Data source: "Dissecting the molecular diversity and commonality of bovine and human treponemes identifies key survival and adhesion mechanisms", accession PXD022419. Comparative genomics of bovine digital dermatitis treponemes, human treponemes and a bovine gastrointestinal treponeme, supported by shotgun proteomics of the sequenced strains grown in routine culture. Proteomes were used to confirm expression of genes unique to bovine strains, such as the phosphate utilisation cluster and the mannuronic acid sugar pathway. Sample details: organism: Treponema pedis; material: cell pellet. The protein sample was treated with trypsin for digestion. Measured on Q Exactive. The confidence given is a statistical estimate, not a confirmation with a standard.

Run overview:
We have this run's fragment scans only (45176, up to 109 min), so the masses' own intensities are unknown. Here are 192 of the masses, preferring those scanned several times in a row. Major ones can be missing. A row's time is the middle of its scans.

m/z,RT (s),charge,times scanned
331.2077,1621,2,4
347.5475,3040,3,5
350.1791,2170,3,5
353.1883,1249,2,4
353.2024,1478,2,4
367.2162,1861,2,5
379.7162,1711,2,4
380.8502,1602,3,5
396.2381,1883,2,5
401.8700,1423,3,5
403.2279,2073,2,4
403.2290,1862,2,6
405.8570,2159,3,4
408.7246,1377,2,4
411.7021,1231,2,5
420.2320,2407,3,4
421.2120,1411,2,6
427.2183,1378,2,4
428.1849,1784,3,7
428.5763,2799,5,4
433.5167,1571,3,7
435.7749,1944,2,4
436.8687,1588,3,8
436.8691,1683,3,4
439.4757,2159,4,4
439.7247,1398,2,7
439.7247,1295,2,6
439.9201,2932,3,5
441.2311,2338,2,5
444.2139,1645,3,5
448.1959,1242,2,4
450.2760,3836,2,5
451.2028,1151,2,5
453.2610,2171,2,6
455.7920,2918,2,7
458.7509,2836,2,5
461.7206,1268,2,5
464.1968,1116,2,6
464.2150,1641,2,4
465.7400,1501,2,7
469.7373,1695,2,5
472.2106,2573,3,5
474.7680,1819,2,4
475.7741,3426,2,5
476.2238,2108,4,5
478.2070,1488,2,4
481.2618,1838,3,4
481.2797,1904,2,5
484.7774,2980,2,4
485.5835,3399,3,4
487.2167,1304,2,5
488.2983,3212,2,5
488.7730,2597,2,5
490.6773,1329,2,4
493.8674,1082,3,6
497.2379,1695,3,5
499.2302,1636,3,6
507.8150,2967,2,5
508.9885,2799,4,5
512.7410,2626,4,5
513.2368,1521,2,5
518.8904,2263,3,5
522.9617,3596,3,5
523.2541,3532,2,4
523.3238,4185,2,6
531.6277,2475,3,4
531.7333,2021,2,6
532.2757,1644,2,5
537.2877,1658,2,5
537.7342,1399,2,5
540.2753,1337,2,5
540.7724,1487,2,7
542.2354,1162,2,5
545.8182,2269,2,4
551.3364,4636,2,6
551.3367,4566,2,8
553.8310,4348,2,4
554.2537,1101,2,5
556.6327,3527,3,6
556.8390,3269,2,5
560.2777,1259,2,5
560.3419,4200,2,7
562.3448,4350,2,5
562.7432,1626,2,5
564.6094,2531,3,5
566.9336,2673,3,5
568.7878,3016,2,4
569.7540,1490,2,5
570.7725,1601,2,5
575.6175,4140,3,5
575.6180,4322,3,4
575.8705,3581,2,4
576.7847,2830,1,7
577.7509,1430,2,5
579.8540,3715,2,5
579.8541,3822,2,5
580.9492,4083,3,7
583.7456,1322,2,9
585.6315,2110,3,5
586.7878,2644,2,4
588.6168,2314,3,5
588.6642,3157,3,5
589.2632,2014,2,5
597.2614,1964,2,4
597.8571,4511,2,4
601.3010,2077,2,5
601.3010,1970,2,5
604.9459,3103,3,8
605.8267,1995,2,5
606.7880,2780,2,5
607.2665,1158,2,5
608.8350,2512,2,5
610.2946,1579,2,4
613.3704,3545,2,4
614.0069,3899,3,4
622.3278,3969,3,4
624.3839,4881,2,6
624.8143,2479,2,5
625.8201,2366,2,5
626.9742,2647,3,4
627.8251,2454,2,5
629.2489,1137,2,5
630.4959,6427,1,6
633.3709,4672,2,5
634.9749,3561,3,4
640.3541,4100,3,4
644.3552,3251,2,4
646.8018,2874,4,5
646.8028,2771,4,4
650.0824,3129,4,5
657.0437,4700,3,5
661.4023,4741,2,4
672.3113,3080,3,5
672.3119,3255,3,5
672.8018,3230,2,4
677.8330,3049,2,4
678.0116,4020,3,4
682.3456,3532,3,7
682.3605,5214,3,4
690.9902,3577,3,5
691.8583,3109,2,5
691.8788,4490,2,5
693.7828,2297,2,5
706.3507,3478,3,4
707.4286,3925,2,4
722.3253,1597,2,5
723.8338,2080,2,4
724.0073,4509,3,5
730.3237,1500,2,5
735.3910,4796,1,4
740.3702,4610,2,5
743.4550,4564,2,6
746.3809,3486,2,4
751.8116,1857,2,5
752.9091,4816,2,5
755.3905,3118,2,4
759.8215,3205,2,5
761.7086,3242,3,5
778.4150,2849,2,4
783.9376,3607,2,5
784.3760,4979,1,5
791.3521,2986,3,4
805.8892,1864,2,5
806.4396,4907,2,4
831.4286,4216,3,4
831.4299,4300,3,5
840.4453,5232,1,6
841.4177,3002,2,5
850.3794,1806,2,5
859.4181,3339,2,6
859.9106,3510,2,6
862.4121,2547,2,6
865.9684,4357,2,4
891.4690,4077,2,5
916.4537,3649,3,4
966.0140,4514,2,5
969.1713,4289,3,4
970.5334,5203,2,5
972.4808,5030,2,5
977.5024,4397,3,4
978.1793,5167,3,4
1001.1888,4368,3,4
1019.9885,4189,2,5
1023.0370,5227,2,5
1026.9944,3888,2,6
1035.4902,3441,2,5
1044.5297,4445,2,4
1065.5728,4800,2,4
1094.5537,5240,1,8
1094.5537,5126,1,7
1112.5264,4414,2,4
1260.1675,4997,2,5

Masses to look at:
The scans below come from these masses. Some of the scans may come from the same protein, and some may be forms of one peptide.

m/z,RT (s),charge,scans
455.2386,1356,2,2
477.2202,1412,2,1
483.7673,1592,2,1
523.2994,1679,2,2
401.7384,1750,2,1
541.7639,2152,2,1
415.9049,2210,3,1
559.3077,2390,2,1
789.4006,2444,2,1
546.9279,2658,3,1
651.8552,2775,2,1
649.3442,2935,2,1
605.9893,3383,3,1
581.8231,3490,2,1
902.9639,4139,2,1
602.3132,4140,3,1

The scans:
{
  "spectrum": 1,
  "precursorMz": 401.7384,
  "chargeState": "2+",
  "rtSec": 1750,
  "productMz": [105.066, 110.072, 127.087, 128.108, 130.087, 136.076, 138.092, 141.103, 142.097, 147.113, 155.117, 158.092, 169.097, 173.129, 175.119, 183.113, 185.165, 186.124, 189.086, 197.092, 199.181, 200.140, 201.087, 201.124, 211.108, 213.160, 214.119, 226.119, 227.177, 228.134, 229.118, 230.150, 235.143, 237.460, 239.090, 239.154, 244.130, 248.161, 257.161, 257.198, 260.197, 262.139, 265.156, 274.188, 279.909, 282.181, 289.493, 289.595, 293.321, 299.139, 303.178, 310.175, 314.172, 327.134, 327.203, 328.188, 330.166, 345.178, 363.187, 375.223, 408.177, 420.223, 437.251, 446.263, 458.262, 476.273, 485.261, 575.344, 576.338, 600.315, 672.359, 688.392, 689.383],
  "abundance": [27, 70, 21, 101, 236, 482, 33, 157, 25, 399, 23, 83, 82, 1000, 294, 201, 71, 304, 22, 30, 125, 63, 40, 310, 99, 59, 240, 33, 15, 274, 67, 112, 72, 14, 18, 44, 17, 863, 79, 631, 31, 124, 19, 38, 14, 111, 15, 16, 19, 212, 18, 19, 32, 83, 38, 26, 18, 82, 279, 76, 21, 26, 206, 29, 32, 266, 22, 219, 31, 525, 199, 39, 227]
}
Fragment matches:
m/z 147.113: y1 +K
m/z 248.161: y2 +T
m/z 363.187: y3 +D
m/z 476.273: y4 +L
m/z 575.344: y5 +V
m/z 689.383: y6 +N
m/z 228.134: b2 +IN
m/z 327.203: b3 +V
m/z 130.087: y1-NH3
m/z 230.150: y2-H2O
m/z 345.178: y3-H2O
m/z 458.262: y4-H2O
m/z 672.359: y6-NH3
m/z 211.108: b2-NH3
m/z 310.175: b3-NH3
m/z 200.140: a2
m/z 328.188: VLD internal
m/z 330.166: LDT internal
Putative peptide: INVLDTK
Assignment confidence: very high, 98%
Alternatives: none
From: Uncharacterized protein (TPE_0668, S6A840, Treponema pedis)

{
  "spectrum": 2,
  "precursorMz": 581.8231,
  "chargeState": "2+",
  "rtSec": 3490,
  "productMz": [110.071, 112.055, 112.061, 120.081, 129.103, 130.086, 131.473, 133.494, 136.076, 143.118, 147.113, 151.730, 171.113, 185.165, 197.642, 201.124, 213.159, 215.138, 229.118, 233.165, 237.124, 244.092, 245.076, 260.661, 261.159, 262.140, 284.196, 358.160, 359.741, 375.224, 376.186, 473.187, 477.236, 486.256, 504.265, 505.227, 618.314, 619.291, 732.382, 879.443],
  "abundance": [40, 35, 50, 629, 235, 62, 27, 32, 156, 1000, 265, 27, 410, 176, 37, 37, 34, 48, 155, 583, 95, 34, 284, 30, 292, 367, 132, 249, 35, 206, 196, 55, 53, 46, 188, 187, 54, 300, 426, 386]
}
Fragment matches:
m/z 147.113: y1 +K
m/z 262.140: y2 +D
m/z 375.224: y3 +I
m/z 504.265: y4 +E
m/z 619.291: y5 +D
m/z 732.382: y6 +I
m/z 879.443: y7 +F
m/z 171.113: b2 +GI
m/z 284.196: b3 +I
m/z 129.103: y1-H2O
m/z 130.086: y1-NH3
m/z 486.256: y4-H2O
m/z 143.118: a2
m/z 201.124: ID-CO internal
m/z 229.118: ID internal
m/z 233.165: IF-CO internal
m/z 245.076: DE internal
m/z 261.159: IF internal
m/z 358.160: IDE internal
m/z 376.186: FID internal
m/z 473.187: DEID internal
m/z 505.227: FIDE internal
m/z 120.081: imm(F)
Putative peptide: GIIFIDEIDK
Assignment confidence: very high, 99%
Alternatives: none
From: ATP-dependent protease ATPase subunit HslU (hslU, A0AA87NNZ1, Treponema medium)

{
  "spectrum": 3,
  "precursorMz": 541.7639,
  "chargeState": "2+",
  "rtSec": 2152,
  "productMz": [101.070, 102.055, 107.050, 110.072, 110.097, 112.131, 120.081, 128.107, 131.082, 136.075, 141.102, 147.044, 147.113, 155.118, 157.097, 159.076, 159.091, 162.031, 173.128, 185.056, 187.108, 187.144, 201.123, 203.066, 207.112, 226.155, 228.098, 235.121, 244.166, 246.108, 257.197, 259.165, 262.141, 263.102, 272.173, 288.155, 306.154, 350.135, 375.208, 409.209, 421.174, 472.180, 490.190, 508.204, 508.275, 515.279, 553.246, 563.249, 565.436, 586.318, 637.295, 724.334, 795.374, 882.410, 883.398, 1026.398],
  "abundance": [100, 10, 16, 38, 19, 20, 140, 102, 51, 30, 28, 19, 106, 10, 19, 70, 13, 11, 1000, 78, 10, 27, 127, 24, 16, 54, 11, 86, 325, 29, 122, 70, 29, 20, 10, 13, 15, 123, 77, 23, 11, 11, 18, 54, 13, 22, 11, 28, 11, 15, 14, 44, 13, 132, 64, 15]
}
Fragment matches:
m/z 147.113: y1 +K
m/z 244.166: y2 +P
m/z 375.208: y3 +M
m/z 637.295: y5 +FD
m/z 724.334: y6 +S
m/z 795.374: y7 +A
m/z 882.410: y8 +S
m/z 201.123: b2 +TV
m/z 288.155: b3 +S
m/z 226.155: y2-H2O
m/z 173.128: a2
m/z 131.082: SA-CO internal
m/z 159.076: SA internal
m/z 187.108: VS internal
m/z 228.098: SAS-H2O internal
m/z 246.108: SAS internal
m/z 263.102: FD internal
m/z 350.135: SFD internal
m/z 421.174: ASFD internal
m/z 120.081: imm(F)
Putative peptide: TVSASFDMPK
Assignment confidence: very high, 99%
Alternatives: none
From: Uncharacterized protein (TPE_0668, S6A840, Treponema pedis)

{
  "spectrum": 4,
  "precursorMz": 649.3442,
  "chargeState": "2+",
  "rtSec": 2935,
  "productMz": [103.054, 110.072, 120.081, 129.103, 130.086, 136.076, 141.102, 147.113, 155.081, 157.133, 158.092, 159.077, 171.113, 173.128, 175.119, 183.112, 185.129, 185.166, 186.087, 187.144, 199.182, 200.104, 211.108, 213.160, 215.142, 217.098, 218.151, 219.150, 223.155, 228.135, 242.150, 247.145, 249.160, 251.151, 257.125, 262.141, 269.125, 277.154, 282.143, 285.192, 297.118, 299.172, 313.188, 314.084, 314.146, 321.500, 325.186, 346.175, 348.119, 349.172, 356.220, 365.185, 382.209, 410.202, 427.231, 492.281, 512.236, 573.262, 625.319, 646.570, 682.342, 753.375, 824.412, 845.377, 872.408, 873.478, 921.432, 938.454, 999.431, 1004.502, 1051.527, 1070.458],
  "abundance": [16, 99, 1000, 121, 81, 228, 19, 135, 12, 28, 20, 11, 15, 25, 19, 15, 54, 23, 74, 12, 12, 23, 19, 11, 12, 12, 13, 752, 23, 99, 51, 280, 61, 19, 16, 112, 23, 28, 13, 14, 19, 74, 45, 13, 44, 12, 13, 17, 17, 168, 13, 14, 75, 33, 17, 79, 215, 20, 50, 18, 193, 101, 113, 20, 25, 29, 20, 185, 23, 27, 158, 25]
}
Fragment matches:
m/z 147.113: y1 +K
m/z 262.141: y2 +D
m/z 349.172: y3 +S
m/z 512.236: y4 +Y
m/z 625.319: y5 +L
m/z 682.342: y6 +G
m/z 753.375: y7 +A
m/z 824.412: y8 +A
m/z 938.454: y9 +N
m/z 247.145: b2 +FV
m/z 129.103: y1-H2O
m/z 130.086: y1-NH3
m/z 921.432: y9-NH3
m/z 219.150: a2
m/z 158.092: NA-CO internal
m/z 171.113: GL internal
m/z 185.166: VI-CO internal
m/z 186.087: NA internal
m/z 200.104: AAG internal
m/z 213.160: VI internal
m/z 228.135: IN internal
m/z 242.150: AGL internal
m/z 249.160: LY-CO internal
m/z 257.125: NAA internal
m/z 277.154: LY internal
m/z 299.172: INA internal
m/z 313.188: AAGL internal
m/z 314.146: NAAG internal
m/z 120.081: imm(F)
m/z 136.076: imm(Y)
Putative peptide: FVINAAGLYSDK
Assignment confidence: very high, 99%
Alternatives: none
From: Oxidoreductase, FAD-dependent (TPE_2253, S5ZQ10, Treponema pedis)

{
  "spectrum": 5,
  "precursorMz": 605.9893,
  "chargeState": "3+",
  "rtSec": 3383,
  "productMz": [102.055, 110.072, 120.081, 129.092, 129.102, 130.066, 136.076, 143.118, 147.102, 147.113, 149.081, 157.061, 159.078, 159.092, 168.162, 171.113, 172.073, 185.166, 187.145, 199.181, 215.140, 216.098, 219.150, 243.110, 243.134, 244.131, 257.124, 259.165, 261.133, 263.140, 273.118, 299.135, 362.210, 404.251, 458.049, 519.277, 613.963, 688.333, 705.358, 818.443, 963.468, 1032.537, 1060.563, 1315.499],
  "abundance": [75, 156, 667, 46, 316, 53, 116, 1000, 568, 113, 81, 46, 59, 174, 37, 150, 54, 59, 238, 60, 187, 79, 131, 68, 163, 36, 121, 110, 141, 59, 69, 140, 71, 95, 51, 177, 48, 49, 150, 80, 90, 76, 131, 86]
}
Fragment matches:
m/z 147.113: y1 +K
m/z 404.251: y3 +KE
m/z 519.277: y4 +D
m/z 705.358: y5 +W
m/z 818.443: y6 +I
m/z 1060.563: y8 +LE
m/z 171.113: b2 +GI
m/z 129.102: y1-H2O
m/z 130.066: y2-NH3++
m/z 688.333: y5-NH3
m/z 143.118: a2
m/z 243.110: NGA internal
m/z 273.118: TNG internal
m/z 102.055: imm(E)
m/z 159.092: imm(W)
Putative peptide: GITNGAELLEIWDKEK
Assignment confidence: high, 90%
Alternatives: none
From: Oxidoreductase, FAD-dependent (TPE_2253, S5ZQ10, Treponema pedis)

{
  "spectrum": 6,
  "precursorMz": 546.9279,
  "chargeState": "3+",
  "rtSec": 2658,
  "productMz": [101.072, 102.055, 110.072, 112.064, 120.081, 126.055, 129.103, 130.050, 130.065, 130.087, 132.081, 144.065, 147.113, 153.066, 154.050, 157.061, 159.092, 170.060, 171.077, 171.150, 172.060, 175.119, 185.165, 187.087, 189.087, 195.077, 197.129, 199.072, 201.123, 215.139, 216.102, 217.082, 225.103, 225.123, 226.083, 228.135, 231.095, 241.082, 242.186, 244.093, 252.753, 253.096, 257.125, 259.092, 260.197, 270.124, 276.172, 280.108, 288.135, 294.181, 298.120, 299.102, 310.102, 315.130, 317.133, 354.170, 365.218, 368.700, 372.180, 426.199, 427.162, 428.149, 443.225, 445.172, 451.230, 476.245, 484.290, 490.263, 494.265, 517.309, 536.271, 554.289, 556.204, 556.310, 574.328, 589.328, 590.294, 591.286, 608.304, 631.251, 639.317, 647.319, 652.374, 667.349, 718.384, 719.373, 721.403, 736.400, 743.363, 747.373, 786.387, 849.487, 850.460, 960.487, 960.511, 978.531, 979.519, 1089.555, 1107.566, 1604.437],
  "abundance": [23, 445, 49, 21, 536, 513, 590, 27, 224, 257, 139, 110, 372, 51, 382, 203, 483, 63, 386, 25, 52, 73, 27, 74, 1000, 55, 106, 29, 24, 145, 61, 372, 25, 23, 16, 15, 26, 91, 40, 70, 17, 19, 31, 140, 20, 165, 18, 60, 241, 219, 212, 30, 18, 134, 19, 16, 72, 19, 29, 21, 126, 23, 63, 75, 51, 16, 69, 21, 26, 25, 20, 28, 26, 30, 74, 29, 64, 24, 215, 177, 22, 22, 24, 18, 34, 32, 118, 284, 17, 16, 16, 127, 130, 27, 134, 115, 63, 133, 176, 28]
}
Fragment matches:
m/z 147.113: y1 +K
m/z 294.181: y2 +F
m/z 365.218: y3 +A
m/z 494.265: y4 +E
m/z 608.304: y5 +N
m/z 736.400: y6 +K
m/z 368.700: y6++
m/z 849.487: y7 +I
m/z 978.531: y8 +E
m/z 1107.566: y9 +E
m/z 554.289: y9++
m/z 647.319: y10++ +W
m/z 217.082: b2 +SE
m/z 129.103: y1-H2O
m/z 130.087: y1-NH3
m/z 276.172: y2-H2O
m/z 476.245: y4-H2O
m/z 590.294: y5-H2O
m/z 591.286: y5-NH3
m/z 718.384: y6-H2O
m/z 719.373: y6-NH3
m/z 960.511: y8-H2O
m/z 1089.555: y9-H2O
m/z 199.072: b2-H2O
m/z 189.087: a2
m/z 226.083: NE-H2O internal
m/z 231.095: EE-CO internal
m/z 241.082: EE-H2O internal
m/z 242.186: IK internal
m/z 244.093: NE internal
m/z 259.092: EE internal
m/z 315.130: NEA internal
m/z 427.162: EEW-H2O internal
m/z 443.225: KNEA internal
m/z 445.172: EEW internal
m/z 102.055: imm(E)
m/z 120.081: imm(F)
m/z 159.092: imm(W)
Putative peptide: SEEWEEIKNEAFK
Assignment confidence: very high, 99%
Alternatives: none
From: Uncharacterized protein (TPE_0668, S6A840, Treponema pedis)

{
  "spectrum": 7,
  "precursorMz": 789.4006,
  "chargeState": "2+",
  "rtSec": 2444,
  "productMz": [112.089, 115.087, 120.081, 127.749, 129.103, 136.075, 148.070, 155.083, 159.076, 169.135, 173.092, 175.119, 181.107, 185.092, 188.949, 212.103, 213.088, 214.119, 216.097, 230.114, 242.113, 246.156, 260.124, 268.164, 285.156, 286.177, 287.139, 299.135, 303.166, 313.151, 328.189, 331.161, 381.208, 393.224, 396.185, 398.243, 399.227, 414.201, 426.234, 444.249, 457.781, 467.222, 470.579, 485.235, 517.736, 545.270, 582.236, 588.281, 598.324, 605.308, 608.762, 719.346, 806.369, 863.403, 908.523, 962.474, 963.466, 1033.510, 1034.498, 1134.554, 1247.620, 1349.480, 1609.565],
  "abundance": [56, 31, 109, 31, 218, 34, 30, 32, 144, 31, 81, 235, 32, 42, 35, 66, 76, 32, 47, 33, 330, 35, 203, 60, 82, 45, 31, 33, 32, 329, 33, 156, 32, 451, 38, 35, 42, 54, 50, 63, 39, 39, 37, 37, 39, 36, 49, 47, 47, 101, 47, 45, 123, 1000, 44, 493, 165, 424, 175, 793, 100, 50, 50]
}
Fragment matches:
m/z 175.119: y1 +R
m/z 246.156: y2 +A
m/z 393.224: y3 +F
m/z 605.308: y5 +PD
m/z 719.346: y6 +N
m/z 806.369: y7 +S
m/z 863.403: y8 +G
m/z 962.474: y9 +V
m/z 1033.510: y10 +A
m/z 1134.554: y11 +T
m/z 1247.620: y12 +L
m/z 159.076: b2 +TG
m/z 260.124: b3 +T
m/z 331.161: b4 +A
m/z 444.249: b5 +L
m/z 588.281: y5-NH3
m/z 242.113: b3-H2O
m/z 313.151: b4-H2O
m/z 426.234: b5-H2O
m/z 598.324: b7-H2O
m/z 303.166: a4
m/z 155.083: TA-H2O internal
m/z 173.092: TA internal
m/z 185.092: PD-CO internal
m/z 212.103: NP internal
m/z 213.088: PD internal
m/z 230.114: GTA internal
m/z 268.164: TAL-H2O internal
m/z 286.177: TAL internal
m/z 299.135: SNP internal
m/z 120.081: imm(F)
Putative peptide: TGTALTAVGSNPDFAR
Assignment confidence: very high, 99%
Alternatives: none
From: ABC transporter permease (TPE_2479, S6A4Z3, Treponema pedis)

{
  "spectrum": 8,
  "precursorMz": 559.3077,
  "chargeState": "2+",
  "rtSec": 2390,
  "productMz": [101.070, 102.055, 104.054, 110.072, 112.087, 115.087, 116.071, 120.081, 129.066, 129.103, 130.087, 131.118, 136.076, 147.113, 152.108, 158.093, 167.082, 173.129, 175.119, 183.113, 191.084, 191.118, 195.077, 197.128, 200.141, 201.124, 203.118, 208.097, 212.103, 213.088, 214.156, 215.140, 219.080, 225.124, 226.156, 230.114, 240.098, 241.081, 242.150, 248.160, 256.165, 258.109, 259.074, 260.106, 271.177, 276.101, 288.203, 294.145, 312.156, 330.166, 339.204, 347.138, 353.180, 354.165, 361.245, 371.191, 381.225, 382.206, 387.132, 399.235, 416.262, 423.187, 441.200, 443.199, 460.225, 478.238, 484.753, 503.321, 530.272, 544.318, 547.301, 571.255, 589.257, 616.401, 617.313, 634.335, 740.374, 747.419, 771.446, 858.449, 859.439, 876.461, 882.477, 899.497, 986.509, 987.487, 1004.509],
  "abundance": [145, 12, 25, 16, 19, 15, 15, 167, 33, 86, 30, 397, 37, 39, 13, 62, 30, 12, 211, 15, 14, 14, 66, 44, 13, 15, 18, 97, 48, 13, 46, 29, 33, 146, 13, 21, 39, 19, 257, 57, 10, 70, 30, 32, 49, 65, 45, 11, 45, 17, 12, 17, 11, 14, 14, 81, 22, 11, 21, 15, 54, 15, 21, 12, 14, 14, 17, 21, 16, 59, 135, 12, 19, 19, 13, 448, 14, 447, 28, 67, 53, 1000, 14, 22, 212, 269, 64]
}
Fragment matches:
m/z 175.119: y1 +R
m/z 288.203: y2 +I
m/z 416.262: y3 +Q
m/z 547.301: y4 +M
m/z 634.335: y5 +S
m/z 747.419: y6 +L
m/z 876.461: y7 +E
m/z 242.150: b2 +LQ
m/z 371.191: b3 +E
m/z 158.093: y1-NH3
m/z 271.177: y2-NH3
m/z 399.235: y3-NH3
m/z 530.272: y4-NH3
m/z 617.313: y5-NH3
m/z 858.449: y7-H2O
m/z 859.439: y7-NH3
m/z 986.509: y8-H2O
m/z 987.487: y8-NH3
m/z 225.124: b2-NH3
m/z 353.180: b3-H2O
m/z 354.165: b3-NH3
m/z 214.156: a2
m/z 173.129: LS-CO internal
m/z 183.113: LS-H2O internal
m/z 191.084: SM-CO internal
m/z 201.124: LS internal
m/z 219.080: SM internal
m/z 230.114: QE-CO internal
m/z 240.098: QE-H2O internal
m/z 258.109: QE internal
m/z 260.106: MQ internal
m/z 312.156: ELS-H2O internal
m/z 330.166: ELS internal
m/z 347.138: SMQ internal
m/z 460.225: LSMQ internal
m/z 101.070: imm(Q)
m/z 102.055: imm(E)
m/z 104.054: imm(M)
m/z 112.087: imm(R-NH3)
Putative peptide: LQELSMQIR
Assignment confidence: very high, 99%
Alternatives: none
From: Uncharacterized protein (TPE_0668, S6A840, Treponema pedis)

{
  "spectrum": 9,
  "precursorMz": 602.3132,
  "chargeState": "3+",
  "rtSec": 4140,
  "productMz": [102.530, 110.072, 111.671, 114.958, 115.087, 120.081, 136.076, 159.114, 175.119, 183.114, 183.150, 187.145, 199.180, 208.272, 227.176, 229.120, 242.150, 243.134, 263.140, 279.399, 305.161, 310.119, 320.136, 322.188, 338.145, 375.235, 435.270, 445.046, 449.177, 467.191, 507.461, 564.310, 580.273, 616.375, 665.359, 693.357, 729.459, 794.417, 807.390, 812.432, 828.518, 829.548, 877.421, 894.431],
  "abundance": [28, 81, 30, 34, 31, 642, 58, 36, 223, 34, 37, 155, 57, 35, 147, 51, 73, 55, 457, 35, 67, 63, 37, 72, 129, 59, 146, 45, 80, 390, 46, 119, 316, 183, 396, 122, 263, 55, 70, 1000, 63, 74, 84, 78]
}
Fragment matches:
m/z 175.119: y1 +R
m/z 375.235: y3 +LS
m/z 616.375: y5 +QI
m/z 729.459: y6 +L
m/z 828.518: y7 +V
m/z 120.081: imm(F)
Putative peptide: C(cam)QGGFC(cam)GPLVLQILSR
Assignment confidence: high, 90%
Alternatives: none
From: Oxidoreductase, FAD-dependent (TPE_2253, S5ZQ10, Treponema pedis)

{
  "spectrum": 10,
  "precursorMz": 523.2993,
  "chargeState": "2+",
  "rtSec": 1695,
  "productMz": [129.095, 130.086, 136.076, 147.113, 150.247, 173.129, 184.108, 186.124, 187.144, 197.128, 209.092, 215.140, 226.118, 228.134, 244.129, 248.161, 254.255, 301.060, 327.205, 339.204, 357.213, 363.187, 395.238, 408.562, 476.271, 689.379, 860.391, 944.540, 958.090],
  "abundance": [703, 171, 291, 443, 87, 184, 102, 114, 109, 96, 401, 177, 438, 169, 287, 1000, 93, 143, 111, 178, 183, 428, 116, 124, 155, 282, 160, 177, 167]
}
Against scan 1, the neutral mass is about 243.12 Da heavier. The peaks in common include that scan's y1, y2, y3, y4 and y6.
Fragment matches:
m/z 147.113: y1 +K
m/z 248.161: y2 +T
m/z 363.187: y3 +D
m/z 476.271: y4 +L
m/z 689.379: y6 +NV
m/z 244.129: b2 +DK
m/z 357.213: b3 +I
m/z 130.086: y1-NH3
m/z 226.118: b2-H2O
m/z 339.204: b3-H2O
m/z 228.134: IN internal
m/z 327.205: INV internal
Putative peptide: DKINVLDTK
Assignment confidence: very high, 99%
Alternatives: none
From: Uncharacterized protein (TPE_0668, S6A840, Treponema pedis)

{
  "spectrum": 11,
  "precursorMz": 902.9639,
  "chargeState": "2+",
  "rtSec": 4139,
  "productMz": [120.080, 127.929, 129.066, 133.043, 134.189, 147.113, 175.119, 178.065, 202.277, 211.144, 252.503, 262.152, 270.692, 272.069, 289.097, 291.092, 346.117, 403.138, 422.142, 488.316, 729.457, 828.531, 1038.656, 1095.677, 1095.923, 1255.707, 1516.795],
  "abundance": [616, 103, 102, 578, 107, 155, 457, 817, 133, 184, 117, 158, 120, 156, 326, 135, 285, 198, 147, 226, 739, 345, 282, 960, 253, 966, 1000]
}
Same neutral mass as scan 9, in a different charge state and at about the same time. Recurring here: that scan's y1, y6 and y7.
Fragment matches:
m/z 175.119: y1 +R
m/z 262.152: y2 +S
m/z 488.316: y4 +IL
m/z 729.457: y6 +LQ
m/z 828.531: y7 +V
m/z 1038.656: y9 +PL
m/z 1095.677: y10 +G
m/z 1255.707: y11 +C(cam)
m/z 289.097: b2 +C(cam)Q
m/z 346.117: b3 +G
m/z 403.138: b4 +G
m/z 272.069: b2-NH3
m/z 133.043: a1
m/z 211.144: PL internal
m/z 120.080: imm(F)
Putative peptide: C(cam)QGGFC(cam)GPLVLQILSR
Assignment confidence: very high, 99%
Alternatives: none
From: Oxidoreductase, FAD-dependent (TPE_2253, S5ZQ10, Treponema pedis)

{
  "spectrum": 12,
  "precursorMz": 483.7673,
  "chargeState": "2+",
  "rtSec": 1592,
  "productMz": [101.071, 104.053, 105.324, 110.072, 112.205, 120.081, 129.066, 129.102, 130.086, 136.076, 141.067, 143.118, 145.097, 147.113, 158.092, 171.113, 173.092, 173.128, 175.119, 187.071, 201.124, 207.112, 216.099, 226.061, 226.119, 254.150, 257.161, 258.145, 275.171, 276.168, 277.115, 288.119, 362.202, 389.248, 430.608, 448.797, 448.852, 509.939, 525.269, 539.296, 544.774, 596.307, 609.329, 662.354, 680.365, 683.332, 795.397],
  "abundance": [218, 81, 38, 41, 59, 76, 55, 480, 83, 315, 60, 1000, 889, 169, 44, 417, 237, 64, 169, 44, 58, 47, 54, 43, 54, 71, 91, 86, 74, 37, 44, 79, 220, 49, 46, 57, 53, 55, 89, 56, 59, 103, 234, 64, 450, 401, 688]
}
Fragment matches:
m/z 147.113: y1 +K
m/z 275.171: y2 +Q
m/z 362.202: y3 +S
m/z 525.269: y4 +Y
m/z 596.307: y5 +A
m/z 683.332: y6 +S
m/z 171.113: b2 +AV
m/z 129.102: y1-H2O
m/z 130.086: y1-NH3
m/z 257.161: y2-H2O
m/z 258.145: y2-NH3
m/z 143.118: a2
m/z 101.071: imm(Q)
m/z 136.076: imm(Y)
Putative peptide: AVLSAYSQK
Assignment confidence: very high, 99%
Alternatives: none
From: Uncharacterized protein (TPE_0145, S6A2H3, Treponema pedis)

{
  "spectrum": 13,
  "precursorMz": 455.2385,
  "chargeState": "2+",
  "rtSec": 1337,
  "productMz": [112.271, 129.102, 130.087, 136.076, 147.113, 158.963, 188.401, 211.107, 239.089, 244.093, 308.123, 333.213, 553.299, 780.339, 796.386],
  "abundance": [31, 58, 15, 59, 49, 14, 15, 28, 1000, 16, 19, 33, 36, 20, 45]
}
Fragment matches:
m/z 147.113: y1 +K
m/z 333.213: y3 +SV
m/z 553.299: y5 +GY
m/z 796.386: y7 +NE
m/z 129.102: y1-H2O
m/z 130.087: y1-NH3
m/z 211.107: b2-NH3
m/z 136.076: imm(Y)
Putative peptide: INEGYSVK
Assignment confidence: very high, 99%
Alternatives: none
From: Oxidoreductase, FAD-dependent (TPE_2253, S5ZQ10, Treponema pedis)

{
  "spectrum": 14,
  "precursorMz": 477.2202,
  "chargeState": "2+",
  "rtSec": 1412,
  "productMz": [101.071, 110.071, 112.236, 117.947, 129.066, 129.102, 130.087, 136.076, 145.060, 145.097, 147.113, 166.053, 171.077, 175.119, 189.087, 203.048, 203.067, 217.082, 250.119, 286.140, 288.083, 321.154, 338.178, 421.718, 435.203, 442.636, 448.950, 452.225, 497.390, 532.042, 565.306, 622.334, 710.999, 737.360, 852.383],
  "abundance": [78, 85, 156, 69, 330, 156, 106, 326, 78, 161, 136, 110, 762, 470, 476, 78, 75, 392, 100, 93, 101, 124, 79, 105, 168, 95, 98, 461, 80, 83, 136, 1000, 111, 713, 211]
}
Fragment matches:
m/z 175.119: y1 +R
m/z 338.178: y2 +Y
m/z 452.225: y3 +N
m/z 565.306: y4 +I
m/z 622.334: y5 +G
m/z 737.360: y6 +D
m/z 852.383: y7 +D
m/z 217.082: b2 +TD
m/z 321.154: y2-NH3
m/z 435.203: y3-NH3
m/z 189.087: a2
m/z 286.140: DGI internal
m/z 288.083: DDG internal
m/z 136.076: imm(Y)
Putative peptide: TDDGINYR
Assignment confidence: very high, 99%
Alternatives: none
From: Uncharacterized protein (TPE_0668, S6A840, Treponema pedis)

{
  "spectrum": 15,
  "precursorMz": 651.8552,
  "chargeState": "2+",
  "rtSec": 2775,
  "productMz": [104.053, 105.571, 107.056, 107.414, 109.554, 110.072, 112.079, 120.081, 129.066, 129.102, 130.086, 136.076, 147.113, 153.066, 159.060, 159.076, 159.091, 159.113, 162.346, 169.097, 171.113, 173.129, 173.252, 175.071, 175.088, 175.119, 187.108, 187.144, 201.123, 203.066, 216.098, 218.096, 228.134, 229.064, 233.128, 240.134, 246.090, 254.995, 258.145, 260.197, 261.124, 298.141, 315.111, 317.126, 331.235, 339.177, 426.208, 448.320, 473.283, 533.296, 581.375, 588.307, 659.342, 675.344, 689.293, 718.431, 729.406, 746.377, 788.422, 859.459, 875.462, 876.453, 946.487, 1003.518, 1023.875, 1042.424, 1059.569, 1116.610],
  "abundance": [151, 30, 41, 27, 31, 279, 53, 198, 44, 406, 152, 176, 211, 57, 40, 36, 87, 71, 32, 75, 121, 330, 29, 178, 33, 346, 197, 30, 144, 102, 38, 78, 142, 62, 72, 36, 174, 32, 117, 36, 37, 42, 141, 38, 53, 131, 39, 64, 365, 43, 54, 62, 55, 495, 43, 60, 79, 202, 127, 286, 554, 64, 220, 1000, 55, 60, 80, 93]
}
Fragment matches:
m/z 175.119: y1 +R
m/z 473.283: y4 +IAN
m/z 588.307: y5 +D
m/z 675.344: y6 +S
m/z 788.422: y7 +L
m/z 875.462: y8 +S
m/z 946.487: y9 +A
m/z 1003.518: y10 +G
m/z 1116.610: y11 +I
m/z 187.108: b2 +VS
m/z 169.097: b2-H2O
m/z 159.113: a2
m/z 216.098: GAS internal
m/z 240.134: SIG-H2O internal
m/z 258.145: SIG internal
Putative peptide: VSIGASLSDIANR
Assignment confidence: very high, 99%
Alternatives: none
From: ABC transporter permease (TPE_2479, S6A4Z3, Treponema pedis)

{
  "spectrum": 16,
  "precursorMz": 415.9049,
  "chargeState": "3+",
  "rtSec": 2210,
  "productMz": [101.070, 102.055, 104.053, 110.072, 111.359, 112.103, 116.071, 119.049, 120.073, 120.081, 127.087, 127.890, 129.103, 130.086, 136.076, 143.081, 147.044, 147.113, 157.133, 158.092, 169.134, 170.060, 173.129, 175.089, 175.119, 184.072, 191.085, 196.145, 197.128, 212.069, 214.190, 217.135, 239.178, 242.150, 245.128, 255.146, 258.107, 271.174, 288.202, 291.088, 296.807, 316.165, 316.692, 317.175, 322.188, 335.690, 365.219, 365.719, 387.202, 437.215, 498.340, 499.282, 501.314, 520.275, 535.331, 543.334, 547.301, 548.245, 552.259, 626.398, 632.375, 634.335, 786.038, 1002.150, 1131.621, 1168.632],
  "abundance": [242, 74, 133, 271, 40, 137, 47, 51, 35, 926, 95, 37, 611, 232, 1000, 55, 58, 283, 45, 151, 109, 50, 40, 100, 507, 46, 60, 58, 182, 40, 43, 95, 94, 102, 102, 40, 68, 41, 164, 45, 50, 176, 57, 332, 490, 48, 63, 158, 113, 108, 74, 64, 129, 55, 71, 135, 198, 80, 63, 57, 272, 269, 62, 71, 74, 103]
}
Compared with scan 8, this peptide measures about 128.09 Da heavier. Shared peaks include scan 8's y1, y2, y4 and y5. Moved by the same mass: scan 8's b3 to 499.282 (b4 here).
Fragment matches:
m/z 175.119: y1 +R
m/z 288.202: y2 +I
m/z 547.301: y4 +MQ
m/z 634.335: y5 +S
m/z 499.282: b4
m/z 158.092: y1-NH3
m/z 271.174: y2-NH3
m/z 214.190: a2
m/z 101.070: imm(Q)
m/z 102.055: imm(E)
m/z 104.053: imm(M)
Putative peptide: KLQELSMQIR
Assignment confidence: very high, 99%
Alternatives: none
From: Uncharacterized protein (TPE_0668, S6A840, Treponema pedis)

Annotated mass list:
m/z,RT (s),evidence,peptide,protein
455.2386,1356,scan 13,INEGYSVK,"Oxidoreductase, FAD-dependent (S5ZQ10)"
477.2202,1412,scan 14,TDDGINYR,Uncharacterized protein (S6A840)
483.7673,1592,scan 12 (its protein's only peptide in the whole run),AVLSAYSQK,Uncharacterized protein (S6A2H3) (rests on one peptide)
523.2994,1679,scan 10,DKINVLDTK,Uncharacterized protein (S6A840)
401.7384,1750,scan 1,INVLDTK,Uncharacterized protein (S6A840)
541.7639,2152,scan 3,TVSASFDMPK,Uncharacterized protein (S6A840)
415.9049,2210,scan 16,KLQELSMQIR,Uncharacterized protein (S6A840)
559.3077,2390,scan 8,LQELSMQIR,Uncharacterized protein (S6A840)
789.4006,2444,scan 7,TGTALTAVGSNPDFAR,ABC transporter permease (S6A4Z3)
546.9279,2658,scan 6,SEEWEEIKNEAFK,Uncharacterized protein (S6A840)
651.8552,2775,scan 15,VSIGASLSDIANR,ABC transporter permease (S6A4Z3)
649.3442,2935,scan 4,FVINAAGLYSDK,"Oxidoreductase, FAD-dependent (S5ZQ10)"
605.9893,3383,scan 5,GITNGAELLEIWDKEK,"Oxidoreductase, FAD-dependent (S5ZQ10)"
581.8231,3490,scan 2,GIIFIDEIDK,hslU
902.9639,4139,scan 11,C(cam)QGGFC(cam)GPLVLQILSR,"Oxidoreductase, FAD-dependent (S5ZQ10)"
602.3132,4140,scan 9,C(cam)QGGFC(cam)GPLVLQILSR,"Oxidoreductase, FAD-dependent (S5ZQ10)"

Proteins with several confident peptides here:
- Scans 1, 3, 6, 8, 10, 14 and 16: 7 peptides of Uncharacterized protein (TPE_0668, S6A840, Treponema pedis). These scans cover residues 400-407 and 436-477 of its 480 residues.
- Scans 4, 5, 9, 11 and 13: 4 peptides of Oxidoreductase, FAD-dependent (TPE_2253, S5ZQ10, Treponema pedis). These scans cover residues 103-118, 174-181, 191-202 and 437-452 of its 480 residues.
- Scans 7 and 15: 2 peptides of ABC transporter permease (TPE_2479, S6A4Z3, Treponema pedis). These scans cover residues 34-46 and 213-228 of its 346 residues.